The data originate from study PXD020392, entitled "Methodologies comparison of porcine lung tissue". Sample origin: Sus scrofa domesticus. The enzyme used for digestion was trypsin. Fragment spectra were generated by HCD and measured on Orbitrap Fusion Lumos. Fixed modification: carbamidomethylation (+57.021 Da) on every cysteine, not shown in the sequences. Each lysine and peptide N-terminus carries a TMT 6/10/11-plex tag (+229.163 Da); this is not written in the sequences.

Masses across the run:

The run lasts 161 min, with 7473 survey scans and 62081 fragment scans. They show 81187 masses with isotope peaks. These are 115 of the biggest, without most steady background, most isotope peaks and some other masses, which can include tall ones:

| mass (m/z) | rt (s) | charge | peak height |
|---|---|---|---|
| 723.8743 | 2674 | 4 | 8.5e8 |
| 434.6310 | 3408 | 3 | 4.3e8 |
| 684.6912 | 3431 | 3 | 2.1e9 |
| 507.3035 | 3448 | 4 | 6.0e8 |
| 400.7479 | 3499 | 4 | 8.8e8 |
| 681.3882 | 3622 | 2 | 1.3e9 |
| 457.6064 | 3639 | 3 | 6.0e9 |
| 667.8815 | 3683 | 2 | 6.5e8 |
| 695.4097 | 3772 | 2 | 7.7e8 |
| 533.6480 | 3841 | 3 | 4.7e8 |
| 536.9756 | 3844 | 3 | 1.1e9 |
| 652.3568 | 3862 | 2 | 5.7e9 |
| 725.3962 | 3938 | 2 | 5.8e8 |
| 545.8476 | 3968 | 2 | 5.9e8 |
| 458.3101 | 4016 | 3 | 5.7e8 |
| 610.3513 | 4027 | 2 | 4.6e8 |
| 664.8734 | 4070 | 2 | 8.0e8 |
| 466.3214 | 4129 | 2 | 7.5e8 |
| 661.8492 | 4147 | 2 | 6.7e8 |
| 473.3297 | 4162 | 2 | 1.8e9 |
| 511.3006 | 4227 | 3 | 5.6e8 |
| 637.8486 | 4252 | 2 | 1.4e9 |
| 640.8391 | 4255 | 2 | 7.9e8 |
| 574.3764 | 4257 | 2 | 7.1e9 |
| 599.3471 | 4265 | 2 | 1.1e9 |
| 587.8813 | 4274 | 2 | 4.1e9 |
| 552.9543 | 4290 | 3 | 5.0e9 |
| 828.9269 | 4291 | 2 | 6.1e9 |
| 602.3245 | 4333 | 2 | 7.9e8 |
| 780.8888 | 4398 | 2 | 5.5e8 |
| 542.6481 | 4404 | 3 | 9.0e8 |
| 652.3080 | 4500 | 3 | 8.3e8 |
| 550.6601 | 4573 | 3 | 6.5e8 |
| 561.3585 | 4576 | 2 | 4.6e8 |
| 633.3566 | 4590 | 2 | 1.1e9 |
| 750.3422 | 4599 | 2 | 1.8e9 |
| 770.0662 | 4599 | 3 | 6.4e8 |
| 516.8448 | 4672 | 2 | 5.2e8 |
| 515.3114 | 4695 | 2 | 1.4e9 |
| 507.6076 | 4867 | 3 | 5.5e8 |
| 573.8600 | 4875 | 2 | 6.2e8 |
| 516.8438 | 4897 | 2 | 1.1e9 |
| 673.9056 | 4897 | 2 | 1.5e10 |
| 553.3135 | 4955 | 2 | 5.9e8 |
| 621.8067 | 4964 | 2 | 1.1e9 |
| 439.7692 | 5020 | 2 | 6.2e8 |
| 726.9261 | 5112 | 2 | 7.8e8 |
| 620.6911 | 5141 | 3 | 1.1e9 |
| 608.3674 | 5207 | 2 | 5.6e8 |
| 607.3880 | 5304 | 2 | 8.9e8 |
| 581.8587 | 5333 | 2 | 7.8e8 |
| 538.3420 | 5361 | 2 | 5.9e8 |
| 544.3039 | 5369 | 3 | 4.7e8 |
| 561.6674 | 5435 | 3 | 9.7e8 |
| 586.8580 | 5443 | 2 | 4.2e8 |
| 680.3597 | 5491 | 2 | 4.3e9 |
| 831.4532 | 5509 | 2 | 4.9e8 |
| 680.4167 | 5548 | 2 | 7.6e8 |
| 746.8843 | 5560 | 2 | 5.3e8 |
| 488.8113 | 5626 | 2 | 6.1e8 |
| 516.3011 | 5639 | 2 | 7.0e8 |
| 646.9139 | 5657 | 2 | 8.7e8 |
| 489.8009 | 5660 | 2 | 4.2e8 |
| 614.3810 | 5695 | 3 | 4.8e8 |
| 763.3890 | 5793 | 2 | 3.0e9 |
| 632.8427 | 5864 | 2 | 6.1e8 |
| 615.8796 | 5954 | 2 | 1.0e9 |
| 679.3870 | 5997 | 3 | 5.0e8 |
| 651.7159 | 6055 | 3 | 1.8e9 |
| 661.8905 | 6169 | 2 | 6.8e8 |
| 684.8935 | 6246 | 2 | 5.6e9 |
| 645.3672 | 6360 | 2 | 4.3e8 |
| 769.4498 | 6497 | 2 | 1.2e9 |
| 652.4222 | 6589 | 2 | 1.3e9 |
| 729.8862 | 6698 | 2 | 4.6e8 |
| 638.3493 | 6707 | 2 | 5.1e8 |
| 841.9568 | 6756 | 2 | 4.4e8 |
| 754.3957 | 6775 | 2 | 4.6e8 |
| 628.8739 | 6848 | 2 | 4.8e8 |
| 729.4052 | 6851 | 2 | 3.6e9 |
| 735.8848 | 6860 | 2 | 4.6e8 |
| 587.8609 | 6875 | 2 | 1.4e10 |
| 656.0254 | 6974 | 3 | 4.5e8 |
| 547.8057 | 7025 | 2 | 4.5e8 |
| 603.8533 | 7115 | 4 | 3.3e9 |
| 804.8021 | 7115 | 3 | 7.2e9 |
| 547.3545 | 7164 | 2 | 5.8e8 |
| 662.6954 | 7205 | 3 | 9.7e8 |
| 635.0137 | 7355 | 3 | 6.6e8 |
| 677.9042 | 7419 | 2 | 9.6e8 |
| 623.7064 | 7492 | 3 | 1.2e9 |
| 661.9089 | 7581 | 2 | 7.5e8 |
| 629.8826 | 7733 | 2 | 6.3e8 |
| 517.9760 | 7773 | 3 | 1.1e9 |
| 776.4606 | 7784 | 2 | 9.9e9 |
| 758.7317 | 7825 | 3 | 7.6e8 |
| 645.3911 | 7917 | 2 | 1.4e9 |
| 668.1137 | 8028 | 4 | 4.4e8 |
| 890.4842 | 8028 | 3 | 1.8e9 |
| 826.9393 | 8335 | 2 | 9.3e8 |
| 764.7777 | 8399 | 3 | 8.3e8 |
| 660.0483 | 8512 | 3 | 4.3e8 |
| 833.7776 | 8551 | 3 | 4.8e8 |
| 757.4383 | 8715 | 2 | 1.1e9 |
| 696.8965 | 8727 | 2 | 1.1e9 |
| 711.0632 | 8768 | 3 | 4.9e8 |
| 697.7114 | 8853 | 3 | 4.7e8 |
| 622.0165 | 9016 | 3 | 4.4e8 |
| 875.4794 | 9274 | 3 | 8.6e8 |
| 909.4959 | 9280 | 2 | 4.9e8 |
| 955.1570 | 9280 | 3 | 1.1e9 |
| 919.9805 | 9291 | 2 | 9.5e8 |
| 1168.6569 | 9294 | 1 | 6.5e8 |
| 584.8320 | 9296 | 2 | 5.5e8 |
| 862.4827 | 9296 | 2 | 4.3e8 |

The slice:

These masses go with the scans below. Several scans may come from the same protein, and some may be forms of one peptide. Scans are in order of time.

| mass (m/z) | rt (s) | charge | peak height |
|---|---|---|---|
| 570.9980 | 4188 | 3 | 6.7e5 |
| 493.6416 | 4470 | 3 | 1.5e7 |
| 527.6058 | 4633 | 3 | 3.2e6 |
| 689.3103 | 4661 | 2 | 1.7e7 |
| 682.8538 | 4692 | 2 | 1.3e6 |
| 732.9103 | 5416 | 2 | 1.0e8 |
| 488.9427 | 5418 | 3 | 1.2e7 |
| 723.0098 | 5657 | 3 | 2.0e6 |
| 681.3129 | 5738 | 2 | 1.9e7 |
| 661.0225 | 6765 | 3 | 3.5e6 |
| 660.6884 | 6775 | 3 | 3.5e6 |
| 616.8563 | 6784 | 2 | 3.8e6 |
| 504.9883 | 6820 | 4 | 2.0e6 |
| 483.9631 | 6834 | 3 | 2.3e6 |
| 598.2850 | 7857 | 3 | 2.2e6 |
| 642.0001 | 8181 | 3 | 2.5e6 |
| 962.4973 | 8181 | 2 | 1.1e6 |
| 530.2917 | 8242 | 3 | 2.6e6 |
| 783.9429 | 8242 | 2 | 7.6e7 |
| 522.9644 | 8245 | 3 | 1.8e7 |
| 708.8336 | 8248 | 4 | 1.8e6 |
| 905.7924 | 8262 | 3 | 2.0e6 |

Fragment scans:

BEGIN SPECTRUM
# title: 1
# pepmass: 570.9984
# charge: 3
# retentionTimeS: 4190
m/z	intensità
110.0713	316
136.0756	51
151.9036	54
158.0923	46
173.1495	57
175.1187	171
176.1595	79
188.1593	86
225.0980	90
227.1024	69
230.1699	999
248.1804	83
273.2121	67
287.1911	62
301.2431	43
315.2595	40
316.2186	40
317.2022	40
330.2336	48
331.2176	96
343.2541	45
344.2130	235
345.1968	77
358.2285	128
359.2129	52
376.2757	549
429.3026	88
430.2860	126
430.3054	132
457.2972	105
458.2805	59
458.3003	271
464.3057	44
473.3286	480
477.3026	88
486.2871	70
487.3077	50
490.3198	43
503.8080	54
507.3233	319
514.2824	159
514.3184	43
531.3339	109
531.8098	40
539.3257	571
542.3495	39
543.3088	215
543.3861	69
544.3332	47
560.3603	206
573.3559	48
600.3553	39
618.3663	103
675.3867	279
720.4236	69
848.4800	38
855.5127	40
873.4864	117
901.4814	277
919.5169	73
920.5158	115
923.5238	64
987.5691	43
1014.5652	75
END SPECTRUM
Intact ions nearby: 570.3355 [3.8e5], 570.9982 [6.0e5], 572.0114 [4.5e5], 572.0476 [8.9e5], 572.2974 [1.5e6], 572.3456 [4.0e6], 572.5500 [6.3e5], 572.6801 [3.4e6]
Explained peaks:
y1	376.28
y2	473.33
y3	560.36
b1	331.22
b2	430.29
b3	531.33
b4	618.37
b5	675.39
b7	901.48
b8	1014.57
y3-H2O	542.35
b4-H2O	600.36
a7	873.49
imm H	110.07
cleaved tag	230.17
ID: TVTSGPELHSPK (very strong)

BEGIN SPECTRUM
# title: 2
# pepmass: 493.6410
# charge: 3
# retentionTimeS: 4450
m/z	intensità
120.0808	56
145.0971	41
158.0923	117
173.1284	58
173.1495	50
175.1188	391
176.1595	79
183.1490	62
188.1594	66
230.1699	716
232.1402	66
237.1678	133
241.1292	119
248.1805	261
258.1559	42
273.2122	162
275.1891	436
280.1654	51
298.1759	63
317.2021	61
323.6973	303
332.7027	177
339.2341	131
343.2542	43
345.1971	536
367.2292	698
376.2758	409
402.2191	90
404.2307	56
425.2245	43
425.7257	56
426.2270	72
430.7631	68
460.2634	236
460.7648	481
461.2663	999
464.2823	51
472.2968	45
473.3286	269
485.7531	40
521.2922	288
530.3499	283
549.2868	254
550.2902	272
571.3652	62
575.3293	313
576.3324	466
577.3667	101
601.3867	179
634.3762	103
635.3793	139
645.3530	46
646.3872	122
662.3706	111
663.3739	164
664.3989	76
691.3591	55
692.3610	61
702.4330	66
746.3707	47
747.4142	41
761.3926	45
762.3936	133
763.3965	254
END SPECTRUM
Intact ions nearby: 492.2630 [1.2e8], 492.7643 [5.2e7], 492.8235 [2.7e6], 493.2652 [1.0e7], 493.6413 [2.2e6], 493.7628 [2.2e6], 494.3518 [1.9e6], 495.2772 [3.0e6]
Explained peaks:
y1	376.28
y2	473.33
y2++	237.17
y3	530.35
y4	601.39
y5	702.43
b1	367.23
b2	464.28
b3	577.37
b4	664.40
b4++	332.70
b4-H2O	646.39
b4-H2O++	323.70
b6-H2O++	430.76
a1	339.23
int PLS-H2O	280.17
int PLS	298.18
cleaved tag	230.17
ID: HPLSLTAGPK (very strong)

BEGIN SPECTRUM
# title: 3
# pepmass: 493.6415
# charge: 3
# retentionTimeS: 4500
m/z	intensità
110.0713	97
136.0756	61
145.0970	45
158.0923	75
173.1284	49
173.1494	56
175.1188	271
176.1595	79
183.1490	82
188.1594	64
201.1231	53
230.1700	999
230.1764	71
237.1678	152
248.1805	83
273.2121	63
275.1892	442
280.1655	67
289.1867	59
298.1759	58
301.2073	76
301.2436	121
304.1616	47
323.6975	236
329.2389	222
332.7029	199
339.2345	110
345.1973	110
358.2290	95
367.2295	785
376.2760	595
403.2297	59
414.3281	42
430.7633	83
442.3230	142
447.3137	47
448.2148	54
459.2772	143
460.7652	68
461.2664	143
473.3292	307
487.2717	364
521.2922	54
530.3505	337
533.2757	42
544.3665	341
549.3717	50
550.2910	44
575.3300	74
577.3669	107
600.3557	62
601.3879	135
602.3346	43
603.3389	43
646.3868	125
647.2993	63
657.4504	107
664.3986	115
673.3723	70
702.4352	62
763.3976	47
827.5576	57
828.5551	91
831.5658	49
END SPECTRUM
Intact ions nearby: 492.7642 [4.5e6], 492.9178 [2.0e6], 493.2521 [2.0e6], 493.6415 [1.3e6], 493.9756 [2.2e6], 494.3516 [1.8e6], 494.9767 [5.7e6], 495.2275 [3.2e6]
The same precursor as scan 2. Recurring here: scan 2's b4, b4++, y1, y2, y2++, y3, y4 and y5.
Explained peaks:
y1	376.28
y2	473.33
y2++	237.17
y3	530.35
y4	601.39
y5	702.44
b1	367.23
b3	577.37
b3++	289.19
b4	664.40
b4++	332.70
b4-H2O	646.39
b4-H2O++	323.70
b6-H2O++	430.76
a1	339.23
a3	549.37
int PLS-H2O	280.17
int PLS	298.18
imm H	110.07
cleaved tag	230.17
ID: HPLSLTAGPK (very strong)

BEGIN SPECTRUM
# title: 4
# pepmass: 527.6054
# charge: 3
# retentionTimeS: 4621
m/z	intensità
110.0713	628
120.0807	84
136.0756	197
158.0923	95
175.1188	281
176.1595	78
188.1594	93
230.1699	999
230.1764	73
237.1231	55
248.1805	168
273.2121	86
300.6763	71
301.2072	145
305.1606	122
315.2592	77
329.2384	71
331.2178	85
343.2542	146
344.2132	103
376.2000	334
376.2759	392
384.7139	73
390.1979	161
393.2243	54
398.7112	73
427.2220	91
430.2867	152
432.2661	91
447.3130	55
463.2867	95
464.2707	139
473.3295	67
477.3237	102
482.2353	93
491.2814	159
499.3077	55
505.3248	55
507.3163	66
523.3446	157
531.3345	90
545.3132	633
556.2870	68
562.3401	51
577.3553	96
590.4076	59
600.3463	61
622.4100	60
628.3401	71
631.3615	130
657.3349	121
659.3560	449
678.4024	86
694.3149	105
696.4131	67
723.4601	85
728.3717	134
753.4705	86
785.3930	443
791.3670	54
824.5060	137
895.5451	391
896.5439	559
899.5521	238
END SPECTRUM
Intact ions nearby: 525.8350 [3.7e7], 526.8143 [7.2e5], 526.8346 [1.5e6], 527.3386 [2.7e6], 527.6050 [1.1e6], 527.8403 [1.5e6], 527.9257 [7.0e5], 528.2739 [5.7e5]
Explained peaks:
y1	175.12
y3	393.22
y4	556.29
y5	657.33
y6	728.37
y7	785.39
b1	343.25
b2	430.29
b3	545.31
b4	659.36
b5++	398.71
b6++	427.22
y1-NH3	158.09
y2-NH3	305.16
y3-NH3	376.20
b5-NH3++	390.20
a1	315.26
a4	631.36
imm H	110.07
imm F	120.08
imm Y	136.08
cleaved tag	230.17
ID: LSDNHGATYAFR (very strong)

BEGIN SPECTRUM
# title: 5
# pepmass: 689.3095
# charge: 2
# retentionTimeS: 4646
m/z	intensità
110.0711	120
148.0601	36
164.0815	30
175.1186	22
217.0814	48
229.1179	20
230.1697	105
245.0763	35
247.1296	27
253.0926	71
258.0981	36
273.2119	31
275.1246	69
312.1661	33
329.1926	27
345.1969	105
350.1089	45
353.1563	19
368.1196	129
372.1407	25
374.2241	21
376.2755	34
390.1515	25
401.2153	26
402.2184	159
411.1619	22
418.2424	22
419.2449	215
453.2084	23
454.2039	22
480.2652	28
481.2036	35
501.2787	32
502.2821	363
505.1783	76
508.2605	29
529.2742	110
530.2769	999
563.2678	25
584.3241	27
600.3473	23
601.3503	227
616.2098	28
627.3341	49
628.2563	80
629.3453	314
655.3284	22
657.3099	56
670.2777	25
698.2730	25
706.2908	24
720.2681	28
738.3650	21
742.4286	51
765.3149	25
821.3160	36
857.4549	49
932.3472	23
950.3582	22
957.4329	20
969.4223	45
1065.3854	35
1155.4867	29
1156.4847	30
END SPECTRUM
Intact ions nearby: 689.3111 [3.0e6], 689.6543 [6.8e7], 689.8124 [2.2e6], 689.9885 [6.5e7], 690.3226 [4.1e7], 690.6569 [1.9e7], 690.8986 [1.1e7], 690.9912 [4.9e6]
Explained peaks:
y1	175.12
y3	329.19
b1	345.20
b2	508.26
b3	655.33
y3-NH3	312.17
y8-CH4SO	969.42
b4-CH4SO	738.37
a2	480.27
a3	627.33
prec-CH4SO++	657.31
cleaved tag	230.17
ID: DYFM[Oxidation]SCPGR (strong)

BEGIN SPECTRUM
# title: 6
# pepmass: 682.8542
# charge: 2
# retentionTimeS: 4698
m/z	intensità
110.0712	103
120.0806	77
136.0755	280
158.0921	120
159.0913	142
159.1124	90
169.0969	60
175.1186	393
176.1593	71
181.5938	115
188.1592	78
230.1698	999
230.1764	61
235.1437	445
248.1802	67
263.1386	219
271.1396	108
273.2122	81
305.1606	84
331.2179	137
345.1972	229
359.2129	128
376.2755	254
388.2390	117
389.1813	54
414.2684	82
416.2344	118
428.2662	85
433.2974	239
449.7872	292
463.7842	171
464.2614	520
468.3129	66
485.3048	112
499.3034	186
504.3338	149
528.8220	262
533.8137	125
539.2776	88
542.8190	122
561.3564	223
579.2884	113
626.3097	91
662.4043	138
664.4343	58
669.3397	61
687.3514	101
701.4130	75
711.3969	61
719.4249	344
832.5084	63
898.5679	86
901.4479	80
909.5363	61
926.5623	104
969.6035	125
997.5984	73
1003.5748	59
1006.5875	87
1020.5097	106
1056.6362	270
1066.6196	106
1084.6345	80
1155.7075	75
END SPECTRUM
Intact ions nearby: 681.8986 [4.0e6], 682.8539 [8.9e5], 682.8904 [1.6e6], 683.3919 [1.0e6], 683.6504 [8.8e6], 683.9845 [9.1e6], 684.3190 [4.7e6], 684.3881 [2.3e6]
Explained peaks:
y1	175.12
y4	464.26
y5	579.29
y10	1020.51
b1	345.20
b2	416.23
b5	687.35
b7	901.45
y1-NH3	158.09
y2-NH3	305.16
b5-H2O	669.34
a2	388.24
imm F	120.08
cleaved tag	230.17
ID: DAPSSVDAAFR (very strong)

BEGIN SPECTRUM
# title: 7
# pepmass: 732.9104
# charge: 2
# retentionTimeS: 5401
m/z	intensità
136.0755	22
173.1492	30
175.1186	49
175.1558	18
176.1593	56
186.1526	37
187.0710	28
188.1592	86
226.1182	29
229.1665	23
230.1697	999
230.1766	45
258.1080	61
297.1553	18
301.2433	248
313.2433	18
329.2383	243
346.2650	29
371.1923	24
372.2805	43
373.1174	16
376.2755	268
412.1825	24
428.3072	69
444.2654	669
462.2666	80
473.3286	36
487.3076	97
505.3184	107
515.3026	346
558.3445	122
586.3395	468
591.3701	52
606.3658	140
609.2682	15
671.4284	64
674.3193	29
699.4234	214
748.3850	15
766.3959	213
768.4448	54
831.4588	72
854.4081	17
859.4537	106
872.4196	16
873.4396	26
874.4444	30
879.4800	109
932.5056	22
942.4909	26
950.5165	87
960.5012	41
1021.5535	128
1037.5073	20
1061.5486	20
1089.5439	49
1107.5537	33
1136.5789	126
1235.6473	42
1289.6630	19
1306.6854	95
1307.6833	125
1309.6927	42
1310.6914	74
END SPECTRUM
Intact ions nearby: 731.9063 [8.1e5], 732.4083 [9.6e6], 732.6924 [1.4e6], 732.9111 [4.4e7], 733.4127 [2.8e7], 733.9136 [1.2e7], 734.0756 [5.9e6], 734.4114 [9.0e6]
Explained peaks:
y1	376.28
y2	505.32
y3	606.37
y4	766.40
y5	879.48
y6	950.52
y7	1021.55
y8	1136.58
b1	329.24
b2	444.27
b3	515.30
b4	586.34
b5	699.42
b6	859.45
b7	960.50
b8	1089.54
y4-H2O	748.39
y6-H2O	932.51
b7-H2O	942.49
a1	301.24
a3	487.31
a4	558.34
a5	671.43
a6	831.46
a8	1061.55
int DA	187.07
int DAA	258.11
int DAAL	371.19
cleaved tag	230.17
ID: VDAALCTEK (very strong)

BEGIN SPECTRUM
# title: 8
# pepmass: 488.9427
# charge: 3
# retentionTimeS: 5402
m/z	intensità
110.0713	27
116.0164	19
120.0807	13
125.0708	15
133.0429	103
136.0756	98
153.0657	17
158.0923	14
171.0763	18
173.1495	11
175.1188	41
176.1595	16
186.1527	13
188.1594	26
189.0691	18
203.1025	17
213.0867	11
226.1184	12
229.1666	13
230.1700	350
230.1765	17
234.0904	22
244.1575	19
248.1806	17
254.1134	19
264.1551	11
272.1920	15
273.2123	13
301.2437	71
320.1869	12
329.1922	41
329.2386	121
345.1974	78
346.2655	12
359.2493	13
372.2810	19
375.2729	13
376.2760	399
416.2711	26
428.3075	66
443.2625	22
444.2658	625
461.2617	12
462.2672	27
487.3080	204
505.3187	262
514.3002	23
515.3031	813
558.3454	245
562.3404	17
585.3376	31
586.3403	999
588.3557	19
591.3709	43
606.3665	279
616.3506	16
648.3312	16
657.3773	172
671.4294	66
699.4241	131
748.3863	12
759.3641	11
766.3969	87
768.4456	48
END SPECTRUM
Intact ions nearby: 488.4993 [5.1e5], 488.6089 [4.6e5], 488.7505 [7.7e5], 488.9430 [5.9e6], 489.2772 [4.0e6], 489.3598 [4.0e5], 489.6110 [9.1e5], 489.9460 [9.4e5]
The same neutral mass as scan 7, in a different charge state and at about the same time. Recurring here: that scan's b2, b3, b4, b5, y1, y2, y3 and y4.
Explained peaks:
y1	376.28
y2	505.32
y3	606.37
y4	766.40
b1	329.24
b2	444.27
b3	515.30
b4	586.34
b5	699.42
y1-NH3	359.25
y2-H2O++	244.16
y3-H2O	588.36
y4-H2O	748.39
a1	301.24
a2	416.27
a3	487.31
a4	558.35
a5	671.43
imm C(cam)	133.04
cleaved tag	230.17
ID: VDAALCTEK (very strong)

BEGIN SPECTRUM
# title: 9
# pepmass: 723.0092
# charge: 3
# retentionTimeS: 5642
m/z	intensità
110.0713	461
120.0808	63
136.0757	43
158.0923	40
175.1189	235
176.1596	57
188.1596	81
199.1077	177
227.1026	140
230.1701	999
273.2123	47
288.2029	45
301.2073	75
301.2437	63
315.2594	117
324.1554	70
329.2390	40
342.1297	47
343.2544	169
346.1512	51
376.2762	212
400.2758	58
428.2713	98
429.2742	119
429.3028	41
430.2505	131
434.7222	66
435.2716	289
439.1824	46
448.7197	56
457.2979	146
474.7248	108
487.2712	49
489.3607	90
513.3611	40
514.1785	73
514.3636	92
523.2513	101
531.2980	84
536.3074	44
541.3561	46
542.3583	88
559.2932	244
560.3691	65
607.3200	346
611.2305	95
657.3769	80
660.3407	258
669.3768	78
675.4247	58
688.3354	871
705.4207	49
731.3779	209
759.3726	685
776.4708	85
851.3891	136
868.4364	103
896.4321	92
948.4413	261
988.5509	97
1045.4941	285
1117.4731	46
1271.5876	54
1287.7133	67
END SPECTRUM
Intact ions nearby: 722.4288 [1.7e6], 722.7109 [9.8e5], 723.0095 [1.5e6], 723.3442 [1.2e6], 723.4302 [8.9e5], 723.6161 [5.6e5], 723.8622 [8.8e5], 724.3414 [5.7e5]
Explained peaks:
y1	175.12
y2	288.20
y3	435.27
y5	607.32
y7	851.39
y8	948.44
y8++	474.72
y9	1045.49
y9++	523.25
y11	1271.59
b1	301.21
b2	430.25
b3	559.29
b4	688.34
b5	759.37
b6	896.43
b6++	448.72
y1-NH3	158.09
a1	273.21
a3	531.30
a4	660.34
a5	731.38
a6	868.44
int PE-CO	199.11
int PE	227.10
int PEP	324.16
int PED	342.13
int PPED	439.18
int PEDGD	514.18
int PPEDGD	611.23
imm H	110.07
imm F	120.08
cleaved tag	230.17
ID: AEEEAHPEPPEDGDFLR (very strong)

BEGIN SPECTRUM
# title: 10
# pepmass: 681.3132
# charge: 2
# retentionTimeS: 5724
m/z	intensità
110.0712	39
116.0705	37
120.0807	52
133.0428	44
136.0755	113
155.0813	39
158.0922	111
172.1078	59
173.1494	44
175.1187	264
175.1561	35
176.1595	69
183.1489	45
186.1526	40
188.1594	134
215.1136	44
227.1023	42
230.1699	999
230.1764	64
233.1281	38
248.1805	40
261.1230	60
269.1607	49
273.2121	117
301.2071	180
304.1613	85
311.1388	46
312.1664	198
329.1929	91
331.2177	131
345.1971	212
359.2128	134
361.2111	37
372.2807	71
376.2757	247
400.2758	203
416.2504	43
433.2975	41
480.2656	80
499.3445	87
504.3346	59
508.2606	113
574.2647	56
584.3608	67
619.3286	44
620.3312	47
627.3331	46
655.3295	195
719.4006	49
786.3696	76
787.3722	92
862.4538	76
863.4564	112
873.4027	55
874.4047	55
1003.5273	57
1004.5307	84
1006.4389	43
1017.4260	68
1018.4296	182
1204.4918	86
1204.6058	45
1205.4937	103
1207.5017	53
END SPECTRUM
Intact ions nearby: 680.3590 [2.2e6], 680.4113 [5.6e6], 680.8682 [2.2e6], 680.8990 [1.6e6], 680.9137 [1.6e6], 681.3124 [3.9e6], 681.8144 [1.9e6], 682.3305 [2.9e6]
Compared with scan 5, the neutral mass is about 15.99 Da lighter. The peaks in common include scan 5's b1, b2, b3, y1 and y3.
Explained peaks:
y1	175.12
y3	329.19
y8	1017.43
b1	345.20
b2	508.26
b3	655.33
b4	786.37
b5	873.40
y1-NH3	158.09
y2-NH3	215.11
y3-NH3	312.17
a2	480.27
a3	627.33
imm F	120.08
imm C(cam)	133.04
imm Y	136.08
cleaved tag	230.17
b5 iso1	874.40
ID: DYFMSCPGR (very strong)

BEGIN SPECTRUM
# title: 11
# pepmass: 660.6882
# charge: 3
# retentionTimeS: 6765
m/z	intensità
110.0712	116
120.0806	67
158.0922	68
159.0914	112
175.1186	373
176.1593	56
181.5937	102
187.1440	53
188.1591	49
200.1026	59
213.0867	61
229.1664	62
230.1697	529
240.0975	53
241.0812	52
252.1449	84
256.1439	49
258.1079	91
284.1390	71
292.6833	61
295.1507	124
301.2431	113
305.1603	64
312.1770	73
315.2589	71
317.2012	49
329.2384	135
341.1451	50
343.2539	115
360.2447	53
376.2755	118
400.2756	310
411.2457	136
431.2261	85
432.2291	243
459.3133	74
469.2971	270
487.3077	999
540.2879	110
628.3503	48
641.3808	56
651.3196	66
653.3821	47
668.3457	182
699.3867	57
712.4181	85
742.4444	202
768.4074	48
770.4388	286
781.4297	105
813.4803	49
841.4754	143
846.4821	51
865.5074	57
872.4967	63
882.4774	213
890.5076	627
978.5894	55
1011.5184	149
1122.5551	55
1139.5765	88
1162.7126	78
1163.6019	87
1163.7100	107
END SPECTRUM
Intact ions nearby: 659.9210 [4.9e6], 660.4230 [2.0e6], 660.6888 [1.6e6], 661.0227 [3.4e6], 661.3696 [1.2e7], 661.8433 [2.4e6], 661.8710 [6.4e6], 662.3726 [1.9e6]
Explained peaks:
y1	175.12
y2	312.18
y3	411.25
y4	540.29
y5	668.35
y6	781.43
y7	882.48
y8	1011.52
y9	1139.58
b1	329.24
b2	400.28
b3	487.31
b5	770.44
b6	841.48
y1-NH3	158.09
y2-NH3	295.15
y5-NH3	651.32
y9-NH3	1122.56
b3-H2O	469.30
a1	301.24
a3	459.31
a5	742.44
a6	813.48
int AQ	200.10
int QE-H2O	240.10
int PW-CO	256.14
int QE	258.11
int PW	284.14
imm H	110.07
imm W	159.09
cleaved tag	230.17
ID: VASPWAQETLQEVHR (very strong)

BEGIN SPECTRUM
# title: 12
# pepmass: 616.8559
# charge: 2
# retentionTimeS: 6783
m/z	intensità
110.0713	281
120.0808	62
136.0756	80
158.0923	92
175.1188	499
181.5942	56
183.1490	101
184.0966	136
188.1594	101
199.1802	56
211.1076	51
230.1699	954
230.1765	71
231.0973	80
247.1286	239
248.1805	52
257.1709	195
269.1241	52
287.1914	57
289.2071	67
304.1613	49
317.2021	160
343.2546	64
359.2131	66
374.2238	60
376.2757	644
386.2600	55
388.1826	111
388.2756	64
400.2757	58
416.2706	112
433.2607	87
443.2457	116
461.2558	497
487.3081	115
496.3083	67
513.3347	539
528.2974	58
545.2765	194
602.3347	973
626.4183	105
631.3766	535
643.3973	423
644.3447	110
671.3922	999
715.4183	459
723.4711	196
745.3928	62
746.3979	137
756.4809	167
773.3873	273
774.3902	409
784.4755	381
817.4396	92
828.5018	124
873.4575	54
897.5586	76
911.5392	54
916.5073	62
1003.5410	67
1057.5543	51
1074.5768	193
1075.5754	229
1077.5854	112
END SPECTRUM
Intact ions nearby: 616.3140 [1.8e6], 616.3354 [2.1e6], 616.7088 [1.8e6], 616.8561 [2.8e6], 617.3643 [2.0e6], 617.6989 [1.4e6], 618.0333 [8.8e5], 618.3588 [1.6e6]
Explained peaks:
y1	175.12
y2	304.16
y5	631.38
y6	746.40
y7	817.44
y8	916.51
b1	317.20
b2	416.27
b3	487.31
b4	602.33
b5	715.42
b6	828.50
y1-NH3	158.09
y3-NH3	388.18
b7-H2O	911.54
a1	289.21
a2	388.28
cleaved tag	230.17
ID: SVADLITER (very strong)
Probably mixed in: GSSPLILNNPLHK/3 at m/z 616.71, with b2 374.22, y1 376.28, b3 461.26, y2 513.33, y3 626.42, b5 671.39, y4 723.47, b6 784.48, b7 897.56

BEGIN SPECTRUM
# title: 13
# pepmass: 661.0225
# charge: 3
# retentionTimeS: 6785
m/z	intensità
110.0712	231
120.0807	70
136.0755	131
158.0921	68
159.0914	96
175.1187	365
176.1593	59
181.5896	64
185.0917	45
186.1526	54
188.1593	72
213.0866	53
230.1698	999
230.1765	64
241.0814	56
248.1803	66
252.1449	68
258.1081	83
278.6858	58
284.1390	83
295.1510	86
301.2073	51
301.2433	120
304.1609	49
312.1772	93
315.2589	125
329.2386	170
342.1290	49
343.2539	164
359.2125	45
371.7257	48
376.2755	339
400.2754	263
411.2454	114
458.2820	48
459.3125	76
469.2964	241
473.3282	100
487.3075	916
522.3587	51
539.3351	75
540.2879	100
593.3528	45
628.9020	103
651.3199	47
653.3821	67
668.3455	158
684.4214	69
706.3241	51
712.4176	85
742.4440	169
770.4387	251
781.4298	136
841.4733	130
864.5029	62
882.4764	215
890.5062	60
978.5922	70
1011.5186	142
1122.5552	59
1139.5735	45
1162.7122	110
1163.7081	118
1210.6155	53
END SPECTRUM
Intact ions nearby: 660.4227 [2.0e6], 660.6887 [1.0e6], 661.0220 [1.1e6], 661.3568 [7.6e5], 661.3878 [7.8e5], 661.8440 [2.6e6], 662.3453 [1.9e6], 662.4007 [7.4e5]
Explained peaks:
y1	175.12
y2	312.18
y3	411.25
y4	540.29
y5	668.35
y6	781.43
y7	882.48
y8	1011.52
y9	1139.57
y10	1210.62
b1	329.24
b2	400.28
b3	487.31
b5	770.44
b6	841.47
y1-NH3	158.09
y2-NH3	295.15
y5-NH3	651.32
y9-NH3	1122.56
b3-H2O	469.30
a1	301.24
a3	459.31
a5	742.44
int SP	185.09
int QE	258.11
int PW	284.14
imm H	110.07
imm W	159.09
cleaved tag	230.17
ID: VASPWAQETLQEVHR with an M+1 precursor (very strong)

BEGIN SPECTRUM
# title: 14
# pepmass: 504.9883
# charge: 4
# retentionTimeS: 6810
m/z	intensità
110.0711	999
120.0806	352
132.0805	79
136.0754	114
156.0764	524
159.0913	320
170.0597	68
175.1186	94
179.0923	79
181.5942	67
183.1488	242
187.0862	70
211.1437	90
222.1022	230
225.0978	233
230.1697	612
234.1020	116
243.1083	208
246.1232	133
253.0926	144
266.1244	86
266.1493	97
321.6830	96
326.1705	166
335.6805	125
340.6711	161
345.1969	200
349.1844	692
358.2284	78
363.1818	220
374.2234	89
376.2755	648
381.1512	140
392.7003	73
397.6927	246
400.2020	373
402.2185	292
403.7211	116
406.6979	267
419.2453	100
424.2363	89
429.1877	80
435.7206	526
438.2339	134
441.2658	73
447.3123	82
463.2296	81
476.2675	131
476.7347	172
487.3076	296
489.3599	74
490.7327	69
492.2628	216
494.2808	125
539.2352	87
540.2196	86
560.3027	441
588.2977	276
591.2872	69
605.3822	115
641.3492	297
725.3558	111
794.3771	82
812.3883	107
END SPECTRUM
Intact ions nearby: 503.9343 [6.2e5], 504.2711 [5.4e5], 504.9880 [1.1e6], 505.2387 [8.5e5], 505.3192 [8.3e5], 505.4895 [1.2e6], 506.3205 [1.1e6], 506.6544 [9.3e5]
Explained peaks:
y1	156.08
y2	243.11
y3	429.19
b1	345.20
b2	402.22
b3	588.30
b4	725.36
b4++	363.18
b5	812.39
b5++	406.70
y2-H2O	225.10
y4-H2O	539.24
y4-NH3	540.22
b5-H2O	794.38
b5-H2O++	397.69
b6-H2O++	490.73
a2	374.22
a3	560.30
int PID	326.17
int DHQ	381.15
int PIDH	463.23
int PIDHQ	591.29
imm H	110.07
imm W	159.09
cleaved tag	230.17
ID: DGWHSWPIDHQWSH (very strong)

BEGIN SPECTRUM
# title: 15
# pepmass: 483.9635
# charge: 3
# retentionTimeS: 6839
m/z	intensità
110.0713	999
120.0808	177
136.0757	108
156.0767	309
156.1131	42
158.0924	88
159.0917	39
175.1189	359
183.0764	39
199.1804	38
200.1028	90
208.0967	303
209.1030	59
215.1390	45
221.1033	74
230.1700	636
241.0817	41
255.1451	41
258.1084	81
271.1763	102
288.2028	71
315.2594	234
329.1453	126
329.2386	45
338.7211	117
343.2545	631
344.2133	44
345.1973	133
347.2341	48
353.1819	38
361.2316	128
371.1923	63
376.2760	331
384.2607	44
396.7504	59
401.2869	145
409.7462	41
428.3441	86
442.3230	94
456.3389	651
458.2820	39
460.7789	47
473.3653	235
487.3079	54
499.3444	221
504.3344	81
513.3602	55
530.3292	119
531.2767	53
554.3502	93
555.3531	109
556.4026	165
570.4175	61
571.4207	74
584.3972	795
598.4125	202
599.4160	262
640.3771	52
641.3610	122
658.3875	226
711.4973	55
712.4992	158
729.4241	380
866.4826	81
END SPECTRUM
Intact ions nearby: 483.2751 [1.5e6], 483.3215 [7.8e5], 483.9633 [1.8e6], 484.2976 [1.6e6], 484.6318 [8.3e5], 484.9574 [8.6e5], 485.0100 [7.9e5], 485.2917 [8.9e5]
Explained peaks:
y1	175.12
y2	288.20
y3	401.29
y4	530.33
y5	658.39
y6	729.42
y7	866.48
b1	343.25
b2	456.34
b3	584.40
b4++	361.23
b5++	396.75
b6++	460.78
y1-NH3	158.09
y2-NH3	271.18
y3-NH3	384.26
y5-H2O	640.38
y5-NH3	641.36
a1	315.26
a2	428.34
a3	556.40
int AQ	200.10
int HA	209.10
int QE	258.11
int AQE	329.15
int QEL-H2O	353.18
int QEL	371.19
imm H	110.07
cleaved tag	230.17
ID: LLQHAQELLR (very strong)

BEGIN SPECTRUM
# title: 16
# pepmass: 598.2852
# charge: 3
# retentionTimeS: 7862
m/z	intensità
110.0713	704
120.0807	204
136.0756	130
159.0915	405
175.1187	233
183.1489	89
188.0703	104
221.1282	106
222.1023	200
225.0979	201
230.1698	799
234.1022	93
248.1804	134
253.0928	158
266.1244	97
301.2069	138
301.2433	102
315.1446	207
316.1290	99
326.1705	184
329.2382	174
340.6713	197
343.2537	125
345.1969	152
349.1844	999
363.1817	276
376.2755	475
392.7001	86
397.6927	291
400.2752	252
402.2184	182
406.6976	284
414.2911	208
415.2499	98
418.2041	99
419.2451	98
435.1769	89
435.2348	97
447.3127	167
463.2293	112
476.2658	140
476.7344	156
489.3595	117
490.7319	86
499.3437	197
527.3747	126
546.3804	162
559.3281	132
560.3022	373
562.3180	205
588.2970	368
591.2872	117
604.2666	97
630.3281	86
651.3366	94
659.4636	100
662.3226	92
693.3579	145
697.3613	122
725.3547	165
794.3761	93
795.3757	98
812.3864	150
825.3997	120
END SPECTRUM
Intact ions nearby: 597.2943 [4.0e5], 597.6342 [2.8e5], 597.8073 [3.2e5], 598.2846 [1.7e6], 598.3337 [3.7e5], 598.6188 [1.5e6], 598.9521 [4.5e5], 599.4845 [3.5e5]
Against scan 14, this peptide measures about 224.09 Da lighter. The peaks in common include that scan's b1, b2, b3, b4, b4++, b5 and b5++.
Explained peaks:
y6	795.38
b1	345.20
b2	402.22
b3	588.30
b4	725.35
b4++	363.18
b5	812.39
b5++	406.70
b9++	662.32
y2-H2O	315.14
y2-NH3	316.13
b5-H2O	794.38
b5-H2O++	397.69
b6-H2O++	490.73
a3	560.30
a4	697.36
int PID	326.17
int PIDH	463.23
int PIDHQ	591.29
imm H	110.07
imm W	159.09
cleaved tag	230.17
ID: DGWHSWPIDHQW (very strong)

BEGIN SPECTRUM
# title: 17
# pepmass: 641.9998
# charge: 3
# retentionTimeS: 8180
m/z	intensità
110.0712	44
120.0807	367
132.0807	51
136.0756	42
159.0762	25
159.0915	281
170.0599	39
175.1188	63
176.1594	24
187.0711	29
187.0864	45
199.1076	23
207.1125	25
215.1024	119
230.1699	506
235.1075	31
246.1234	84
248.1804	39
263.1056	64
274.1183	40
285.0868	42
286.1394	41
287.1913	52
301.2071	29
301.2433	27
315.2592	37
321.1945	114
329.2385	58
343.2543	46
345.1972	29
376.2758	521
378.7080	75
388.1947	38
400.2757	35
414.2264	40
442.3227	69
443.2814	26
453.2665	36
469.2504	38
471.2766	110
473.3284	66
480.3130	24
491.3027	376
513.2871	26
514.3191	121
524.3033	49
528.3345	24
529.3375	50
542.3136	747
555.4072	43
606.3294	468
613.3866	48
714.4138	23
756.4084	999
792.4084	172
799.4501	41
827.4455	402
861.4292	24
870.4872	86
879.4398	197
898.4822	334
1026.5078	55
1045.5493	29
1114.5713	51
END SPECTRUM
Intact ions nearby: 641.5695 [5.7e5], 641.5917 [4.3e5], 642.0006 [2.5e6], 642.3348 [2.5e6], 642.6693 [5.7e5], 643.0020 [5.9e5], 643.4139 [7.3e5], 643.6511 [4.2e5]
Explained peaks:
y1	376.28
y2	491.30
y3	606.33
y4	792.41
y5	879.44
y6	1026.51
b1	287.19
b3	471.28
b4	542.31
b6	756.41
b7	827.45
b8	898.48
b9	1045.55
y4-NH3++	388.19
y5-H2O	861.43
b3-H2O	453.27
b4-H2O	524.30
b10-H2O	1114.57
a3	443.28
a4	514.32
a7	799.45
a8	870.49
int SA	159.08
int DA	187.07
int FS-CO	207.11
int VD	215.10
int FS	235.11
int SW-CO	246.12
int SW	274.12
int AVD	286.14
imm F	120.08
imm W	159.09
cleaved tag	230.17
ID: GPSAVDAAFSWDDK (very strong)

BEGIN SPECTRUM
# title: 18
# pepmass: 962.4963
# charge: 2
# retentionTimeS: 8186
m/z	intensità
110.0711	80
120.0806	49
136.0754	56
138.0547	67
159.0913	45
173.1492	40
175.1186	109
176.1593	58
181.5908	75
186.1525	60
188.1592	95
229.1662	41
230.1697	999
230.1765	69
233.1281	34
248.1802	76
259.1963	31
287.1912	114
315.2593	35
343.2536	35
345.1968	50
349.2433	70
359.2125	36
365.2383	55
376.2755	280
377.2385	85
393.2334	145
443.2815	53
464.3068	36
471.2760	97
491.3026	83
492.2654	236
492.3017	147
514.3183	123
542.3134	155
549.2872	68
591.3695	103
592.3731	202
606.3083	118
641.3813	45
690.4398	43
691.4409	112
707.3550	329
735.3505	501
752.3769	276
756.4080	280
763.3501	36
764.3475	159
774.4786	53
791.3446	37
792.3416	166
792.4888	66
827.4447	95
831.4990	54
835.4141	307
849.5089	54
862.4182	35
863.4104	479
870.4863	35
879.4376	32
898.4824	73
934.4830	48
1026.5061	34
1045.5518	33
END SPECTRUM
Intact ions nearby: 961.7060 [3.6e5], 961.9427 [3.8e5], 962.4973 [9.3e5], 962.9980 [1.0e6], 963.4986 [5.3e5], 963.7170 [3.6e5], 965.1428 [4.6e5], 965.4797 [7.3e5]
The same neutral mass as scan 17, in a different charge state and at about the same time. Recurring here: scan 17's b6, b7, b8, b9, y1, y2, y5 and y6.
Explained peaks:
y1	376.28
y2	491.30
y5	879.44
y6	1026.51
b1	287.19
b3	471.28
b4	542.31
b5	641.38
b6	756.41
b7	827.44
b8	898.48
b9	1045.55
y5-NH3	862.42
a1	259.20
a3	443.28
a4	514.32
a8	870.49
imm F	120.08
imm W	159.09
cleaved tag	230.17
ID: GPSAVDAAFSWDDK (very strong)

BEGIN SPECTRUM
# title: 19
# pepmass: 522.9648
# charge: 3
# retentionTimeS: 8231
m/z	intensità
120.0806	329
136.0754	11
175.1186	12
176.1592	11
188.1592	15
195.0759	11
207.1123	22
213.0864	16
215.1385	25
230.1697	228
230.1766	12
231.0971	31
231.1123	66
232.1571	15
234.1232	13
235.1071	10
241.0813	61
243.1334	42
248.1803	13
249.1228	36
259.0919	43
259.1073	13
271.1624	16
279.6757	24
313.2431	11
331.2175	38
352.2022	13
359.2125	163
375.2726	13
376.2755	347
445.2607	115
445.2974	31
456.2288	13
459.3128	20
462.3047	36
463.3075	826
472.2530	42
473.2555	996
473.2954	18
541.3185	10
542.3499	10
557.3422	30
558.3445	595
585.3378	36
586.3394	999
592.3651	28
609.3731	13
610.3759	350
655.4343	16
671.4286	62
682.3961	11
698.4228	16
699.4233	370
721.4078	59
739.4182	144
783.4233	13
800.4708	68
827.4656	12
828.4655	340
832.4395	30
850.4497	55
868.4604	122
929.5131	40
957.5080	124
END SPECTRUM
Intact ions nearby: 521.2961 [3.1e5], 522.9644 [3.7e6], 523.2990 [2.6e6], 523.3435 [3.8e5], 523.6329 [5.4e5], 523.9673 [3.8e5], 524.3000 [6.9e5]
Explained peaks:
y1	376.28
y2	463.31
y2++	232.16
y3	610.38
y4	739.42
y5	868.46
b1	359.21
b2	473.26
b3	586.34
b4	699.42
b5	828.47
b6	957.51
y2-H2O	445.30
y3-H2O	592.37
y4-H2O	721.41
y5-H2O	850.45
b2-NH3	456.23
b4-NH3	682.40
a1	331.22
a2	445.26
a3	558.34
a4	671.43
a5	800.47
a6	929.51
int FS-CO	207.11
int LE-CO	215.14
int EE-CO	231.10
int FS	235.11
int EE-H2O	241.08
int LE	243.13
int EE	259.09
imm F	120.08
cleaved tag	230.17
ID: ENILEEFSK (very strong)

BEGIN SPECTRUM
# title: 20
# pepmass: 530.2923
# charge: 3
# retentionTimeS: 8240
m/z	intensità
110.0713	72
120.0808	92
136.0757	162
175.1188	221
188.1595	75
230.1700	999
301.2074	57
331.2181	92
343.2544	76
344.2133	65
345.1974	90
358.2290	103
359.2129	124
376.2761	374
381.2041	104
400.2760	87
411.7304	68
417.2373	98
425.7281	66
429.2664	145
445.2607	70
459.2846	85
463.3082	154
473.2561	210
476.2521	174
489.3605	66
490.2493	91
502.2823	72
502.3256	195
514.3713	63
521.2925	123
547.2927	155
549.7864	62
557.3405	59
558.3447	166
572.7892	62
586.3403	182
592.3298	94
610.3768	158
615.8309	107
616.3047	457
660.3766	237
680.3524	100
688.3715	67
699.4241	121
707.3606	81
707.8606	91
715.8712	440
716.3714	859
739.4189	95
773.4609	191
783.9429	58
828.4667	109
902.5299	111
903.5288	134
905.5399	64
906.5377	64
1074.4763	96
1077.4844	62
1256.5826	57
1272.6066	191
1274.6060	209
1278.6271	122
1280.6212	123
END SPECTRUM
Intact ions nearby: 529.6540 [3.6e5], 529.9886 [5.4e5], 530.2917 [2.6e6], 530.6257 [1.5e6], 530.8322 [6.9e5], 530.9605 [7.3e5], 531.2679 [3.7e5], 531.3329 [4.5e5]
Against scan 19, this peptide measures about 21.98 Da heavier. Recurring here: scan 19's b1, b2, b3, b4, y1, y2, y3 and y4.
Explained peaks:
y1	376.28
y2	463.31
y3	610.38
y4	739.42
y8++	615.83
b1	359.21
b2	473.26
b3	586.34
b4	699.42
a1	331.22
a2	445.26
a3	558.34
imm F	120.08
cleaved tag	230.17
ID: ENILEEFSK with a sodium ion in place of a proton (+21.982 Da) (unlocalised) (strong)

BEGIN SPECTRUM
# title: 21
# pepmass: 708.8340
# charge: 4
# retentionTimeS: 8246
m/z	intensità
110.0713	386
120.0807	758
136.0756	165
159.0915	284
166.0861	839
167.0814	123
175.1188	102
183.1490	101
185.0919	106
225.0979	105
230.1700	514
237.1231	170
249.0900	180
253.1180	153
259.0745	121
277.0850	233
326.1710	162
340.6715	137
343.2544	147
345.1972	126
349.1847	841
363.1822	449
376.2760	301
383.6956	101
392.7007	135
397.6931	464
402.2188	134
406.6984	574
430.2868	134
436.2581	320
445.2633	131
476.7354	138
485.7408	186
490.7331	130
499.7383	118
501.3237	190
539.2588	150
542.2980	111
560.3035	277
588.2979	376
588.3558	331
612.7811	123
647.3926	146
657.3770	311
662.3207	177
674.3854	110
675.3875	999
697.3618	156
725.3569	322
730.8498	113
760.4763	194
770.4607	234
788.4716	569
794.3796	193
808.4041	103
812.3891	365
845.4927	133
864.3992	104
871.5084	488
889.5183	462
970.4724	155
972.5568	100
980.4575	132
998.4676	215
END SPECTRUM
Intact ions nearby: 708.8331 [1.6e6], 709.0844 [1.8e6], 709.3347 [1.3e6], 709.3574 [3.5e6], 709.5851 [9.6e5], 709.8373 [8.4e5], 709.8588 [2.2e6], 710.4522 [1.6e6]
Relative to scan 14, the neutral mass is about 815.38 Da heavier. The peaks in common include scan 14's b1, b2, b3, b4, b4++, b5 and b5++.
Explained peaks:
y1	166.09
y2	237.12
b1	345.20
b2	402.22
b3	588.30
b4	725.36
b4++	363.18
b5	812.39
b5++	406.70
b6	998.47
b6++	499.74
b9++	662.32
b10++	730.85
b5-H2O	794.38
b5-H2O++	397.69
b6-H2O	980.46
b6-H2O++	490.73
b7-H2O++	539.26
a3	560.30
a4	697.36
a6	970.47
int PS-H2O	167.08
int PS	185.09
int HS	225.10
int PID	326.17
imm H	110.07
imm F	120.08
imm W	159.09
cleaved tag	230.17
ID: DGWHSWPIDHQWSHGPSAVDAAF (strong)

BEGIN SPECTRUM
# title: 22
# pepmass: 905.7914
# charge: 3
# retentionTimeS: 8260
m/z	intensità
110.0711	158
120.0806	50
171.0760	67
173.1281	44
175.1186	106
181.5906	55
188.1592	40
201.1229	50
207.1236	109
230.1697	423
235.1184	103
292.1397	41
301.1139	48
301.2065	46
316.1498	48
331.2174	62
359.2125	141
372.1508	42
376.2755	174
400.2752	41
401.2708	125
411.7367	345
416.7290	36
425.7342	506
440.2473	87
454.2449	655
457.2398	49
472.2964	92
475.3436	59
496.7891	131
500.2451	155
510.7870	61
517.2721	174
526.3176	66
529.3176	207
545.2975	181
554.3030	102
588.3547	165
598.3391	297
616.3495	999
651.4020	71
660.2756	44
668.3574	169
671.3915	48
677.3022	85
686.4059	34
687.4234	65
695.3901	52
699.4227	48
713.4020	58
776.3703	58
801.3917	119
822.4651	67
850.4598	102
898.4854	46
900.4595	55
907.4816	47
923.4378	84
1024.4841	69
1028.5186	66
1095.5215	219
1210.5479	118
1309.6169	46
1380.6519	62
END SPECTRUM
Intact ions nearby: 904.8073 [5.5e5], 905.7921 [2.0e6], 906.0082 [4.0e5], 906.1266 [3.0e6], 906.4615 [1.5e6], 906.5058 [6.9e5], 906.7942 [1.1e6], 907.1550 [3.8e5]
Explained peaks:
y1	175.12
y5	517.27
y6	677.30
y7	776.37
y8	923.44
y9	1024.48
y10	1095.52
y11	1210.55
y12	1309.62
y13	1380.65
b1	359.21
b2	472.30
b3	529.32
b4	616.35
b5	713.40
b6	850.46
b6++	425.73
b7	907.48
b7++	454.24
b8++	510.79
b9++	554.30
b11++	668.36
y5-NH3	500.25
y6-NH3	660.28
b4-H2O	598.34
b5-H2O	695.39
b6-H2O++	416.73
b9-H2O++	545.30
a1	331.22
a4	588.35
a6	822.47
int IS-CO	173.13
int IS	201.12
int PH-CO	207.12
int PH	235.12
int PHG	292.14
int SLD	316.15
imm H	110.07
imm F	120.08
cleaved tag	230.17
ID: ELGSPHGISLDAVDATFVCPGTSR (very strong)

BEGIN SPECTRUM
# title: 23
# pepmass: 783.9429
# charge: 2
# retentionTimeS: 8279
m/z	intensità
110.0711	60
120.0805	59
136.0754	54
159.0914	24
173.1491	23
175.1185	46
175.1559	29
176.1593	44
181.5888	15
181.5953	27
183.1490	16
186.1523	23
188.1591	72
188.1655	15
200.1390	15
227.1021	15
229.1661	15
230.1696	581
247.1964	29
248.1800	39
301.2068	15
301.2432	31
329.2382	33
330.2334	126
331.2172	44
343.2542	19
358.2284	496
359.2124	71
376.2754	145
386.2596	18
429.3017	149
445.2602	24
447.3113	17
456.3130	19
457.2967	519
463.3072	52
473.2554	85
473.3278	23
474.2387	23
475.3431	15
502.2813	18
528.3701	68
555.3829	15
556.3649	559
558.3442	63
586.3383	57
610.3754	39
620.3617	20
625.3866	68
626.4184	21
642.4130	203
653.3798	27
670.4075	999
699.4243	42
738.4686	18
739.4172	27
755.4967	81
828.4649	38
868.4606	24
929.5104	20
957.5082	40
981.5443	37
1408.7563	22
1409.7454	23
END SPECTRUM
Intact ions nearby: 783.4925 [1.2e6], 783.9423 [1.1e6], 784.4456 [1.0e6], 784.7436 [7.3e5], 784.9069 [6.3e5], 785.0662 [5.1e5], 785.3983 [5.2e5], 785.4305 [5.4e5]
Same neutral mass as scan 19, at another charge. Shared peaks include that scan's b4, b5, b6, y1, y2, y3, y4 and y5.
Explained peaks:
y1	376.28
y2	463.31
y3	610.38
y4	739.42
y5	868.46
y6	981.54
b1	359.21
b2	473.26
b3	586.34
b4	699.42
b5	828.46
b6	957.51
a1	331.22
a2	445.26
a3	558.34
a6	929.51
imm F	120.08
cleaved tag	230.17
ID: ENILEEFSK (strong)

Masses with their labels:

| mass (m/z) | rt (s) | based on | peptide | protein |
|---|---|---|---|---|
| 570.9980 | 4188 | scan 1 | TVTSGPELHSPK | Exocyst complex component 3-like protein 4 (A0A8D0TEY8) |
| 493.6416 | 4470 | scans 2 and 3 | HPLSLTAGPK | HPX |
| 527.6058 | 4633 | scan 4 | LSDNHGATYAFR | HPX |
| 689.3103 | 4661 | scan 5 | DYFM[Oxidation]SCPGR | HPX |
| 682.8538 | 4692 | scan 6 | DAPSSVDAAFR | HPX (or a close relative) |
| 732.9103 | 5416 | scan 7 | VDAALCTEK | HPX |
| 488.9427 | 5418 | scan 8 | VDAALCTEK | HPX |
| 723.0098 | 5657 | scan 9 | AEEEAHPEPPEDGDFLR | Exocyst complex component 3-like protein 4 (A0A8D0TEY8) |
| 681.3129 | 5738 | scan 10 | DYFMSCPGR | HPX |
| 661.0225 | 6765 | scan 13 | VASPWAQETLQEVHR with an M+1 precursor | Exocyst complex component 3-like protein 4 (A0A8D0TEY8) |
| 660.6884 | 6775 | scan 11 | VASPWAQETLQEVHR | Exocyst complex component 3-like protein 4 (A0A8D0TEY8) |
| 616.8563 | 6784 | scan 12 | SVADLITER | Exocyst complex component 3-like protein 4 (A0A8D0TEY8) |
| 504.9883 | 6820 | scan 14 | DGWHSWPIDHQWSH | HPX |
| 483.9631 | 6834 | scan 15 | LLQHAQELLR | Exocyst complex component 3-like protein 4 (A0A8D0TEY8) |
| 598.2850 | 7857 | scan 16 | DGWHSWPIDHQW | HPX |
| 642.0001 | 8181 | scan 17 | GPSAVDAAFSWDDK | HPX |
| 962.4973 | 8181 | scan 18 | GPSAVDAAFSWDDK | HPX |
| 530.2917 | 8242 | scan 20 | ENILEEFSK with a sodium ion in place of a proton (+21.982 Da); the site is not settled | HNRNPR |
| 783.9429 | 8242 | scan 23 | ENILEEFSK | HNRNPR |
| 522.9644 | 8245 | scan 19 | ENILEEFSK | HNRNPR |
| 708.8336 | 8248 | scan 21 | DGWHSWPIDHQWSHGPSAVDAAF | HPX |
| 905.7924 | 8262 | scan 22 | ELGSPHGISLDAVDATFVCPGTSR | HPX |

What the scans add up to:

- Scans 1, 9, 11, 12, 13 and 15: 5 peptides of Exocyst complex component 3-like protein 4 (A0A8D0TEY8). These scans cover residues 163-174, 287-295, 372-388, 713-727 and 832-841 of its 874 residues.
- Scans 2, 3, 4, 5, 6, 7, 8, 10, 14, 16, 17, 18, 21 and 22: 10 peptides of Hemopexin (HPX, P50828). These scans cover residues 24-33, 94-104, 227-235, 260-271, 283-310, 341-364 and 396-404 of its 459 residues. 1 of the peptides could also come from a close relative.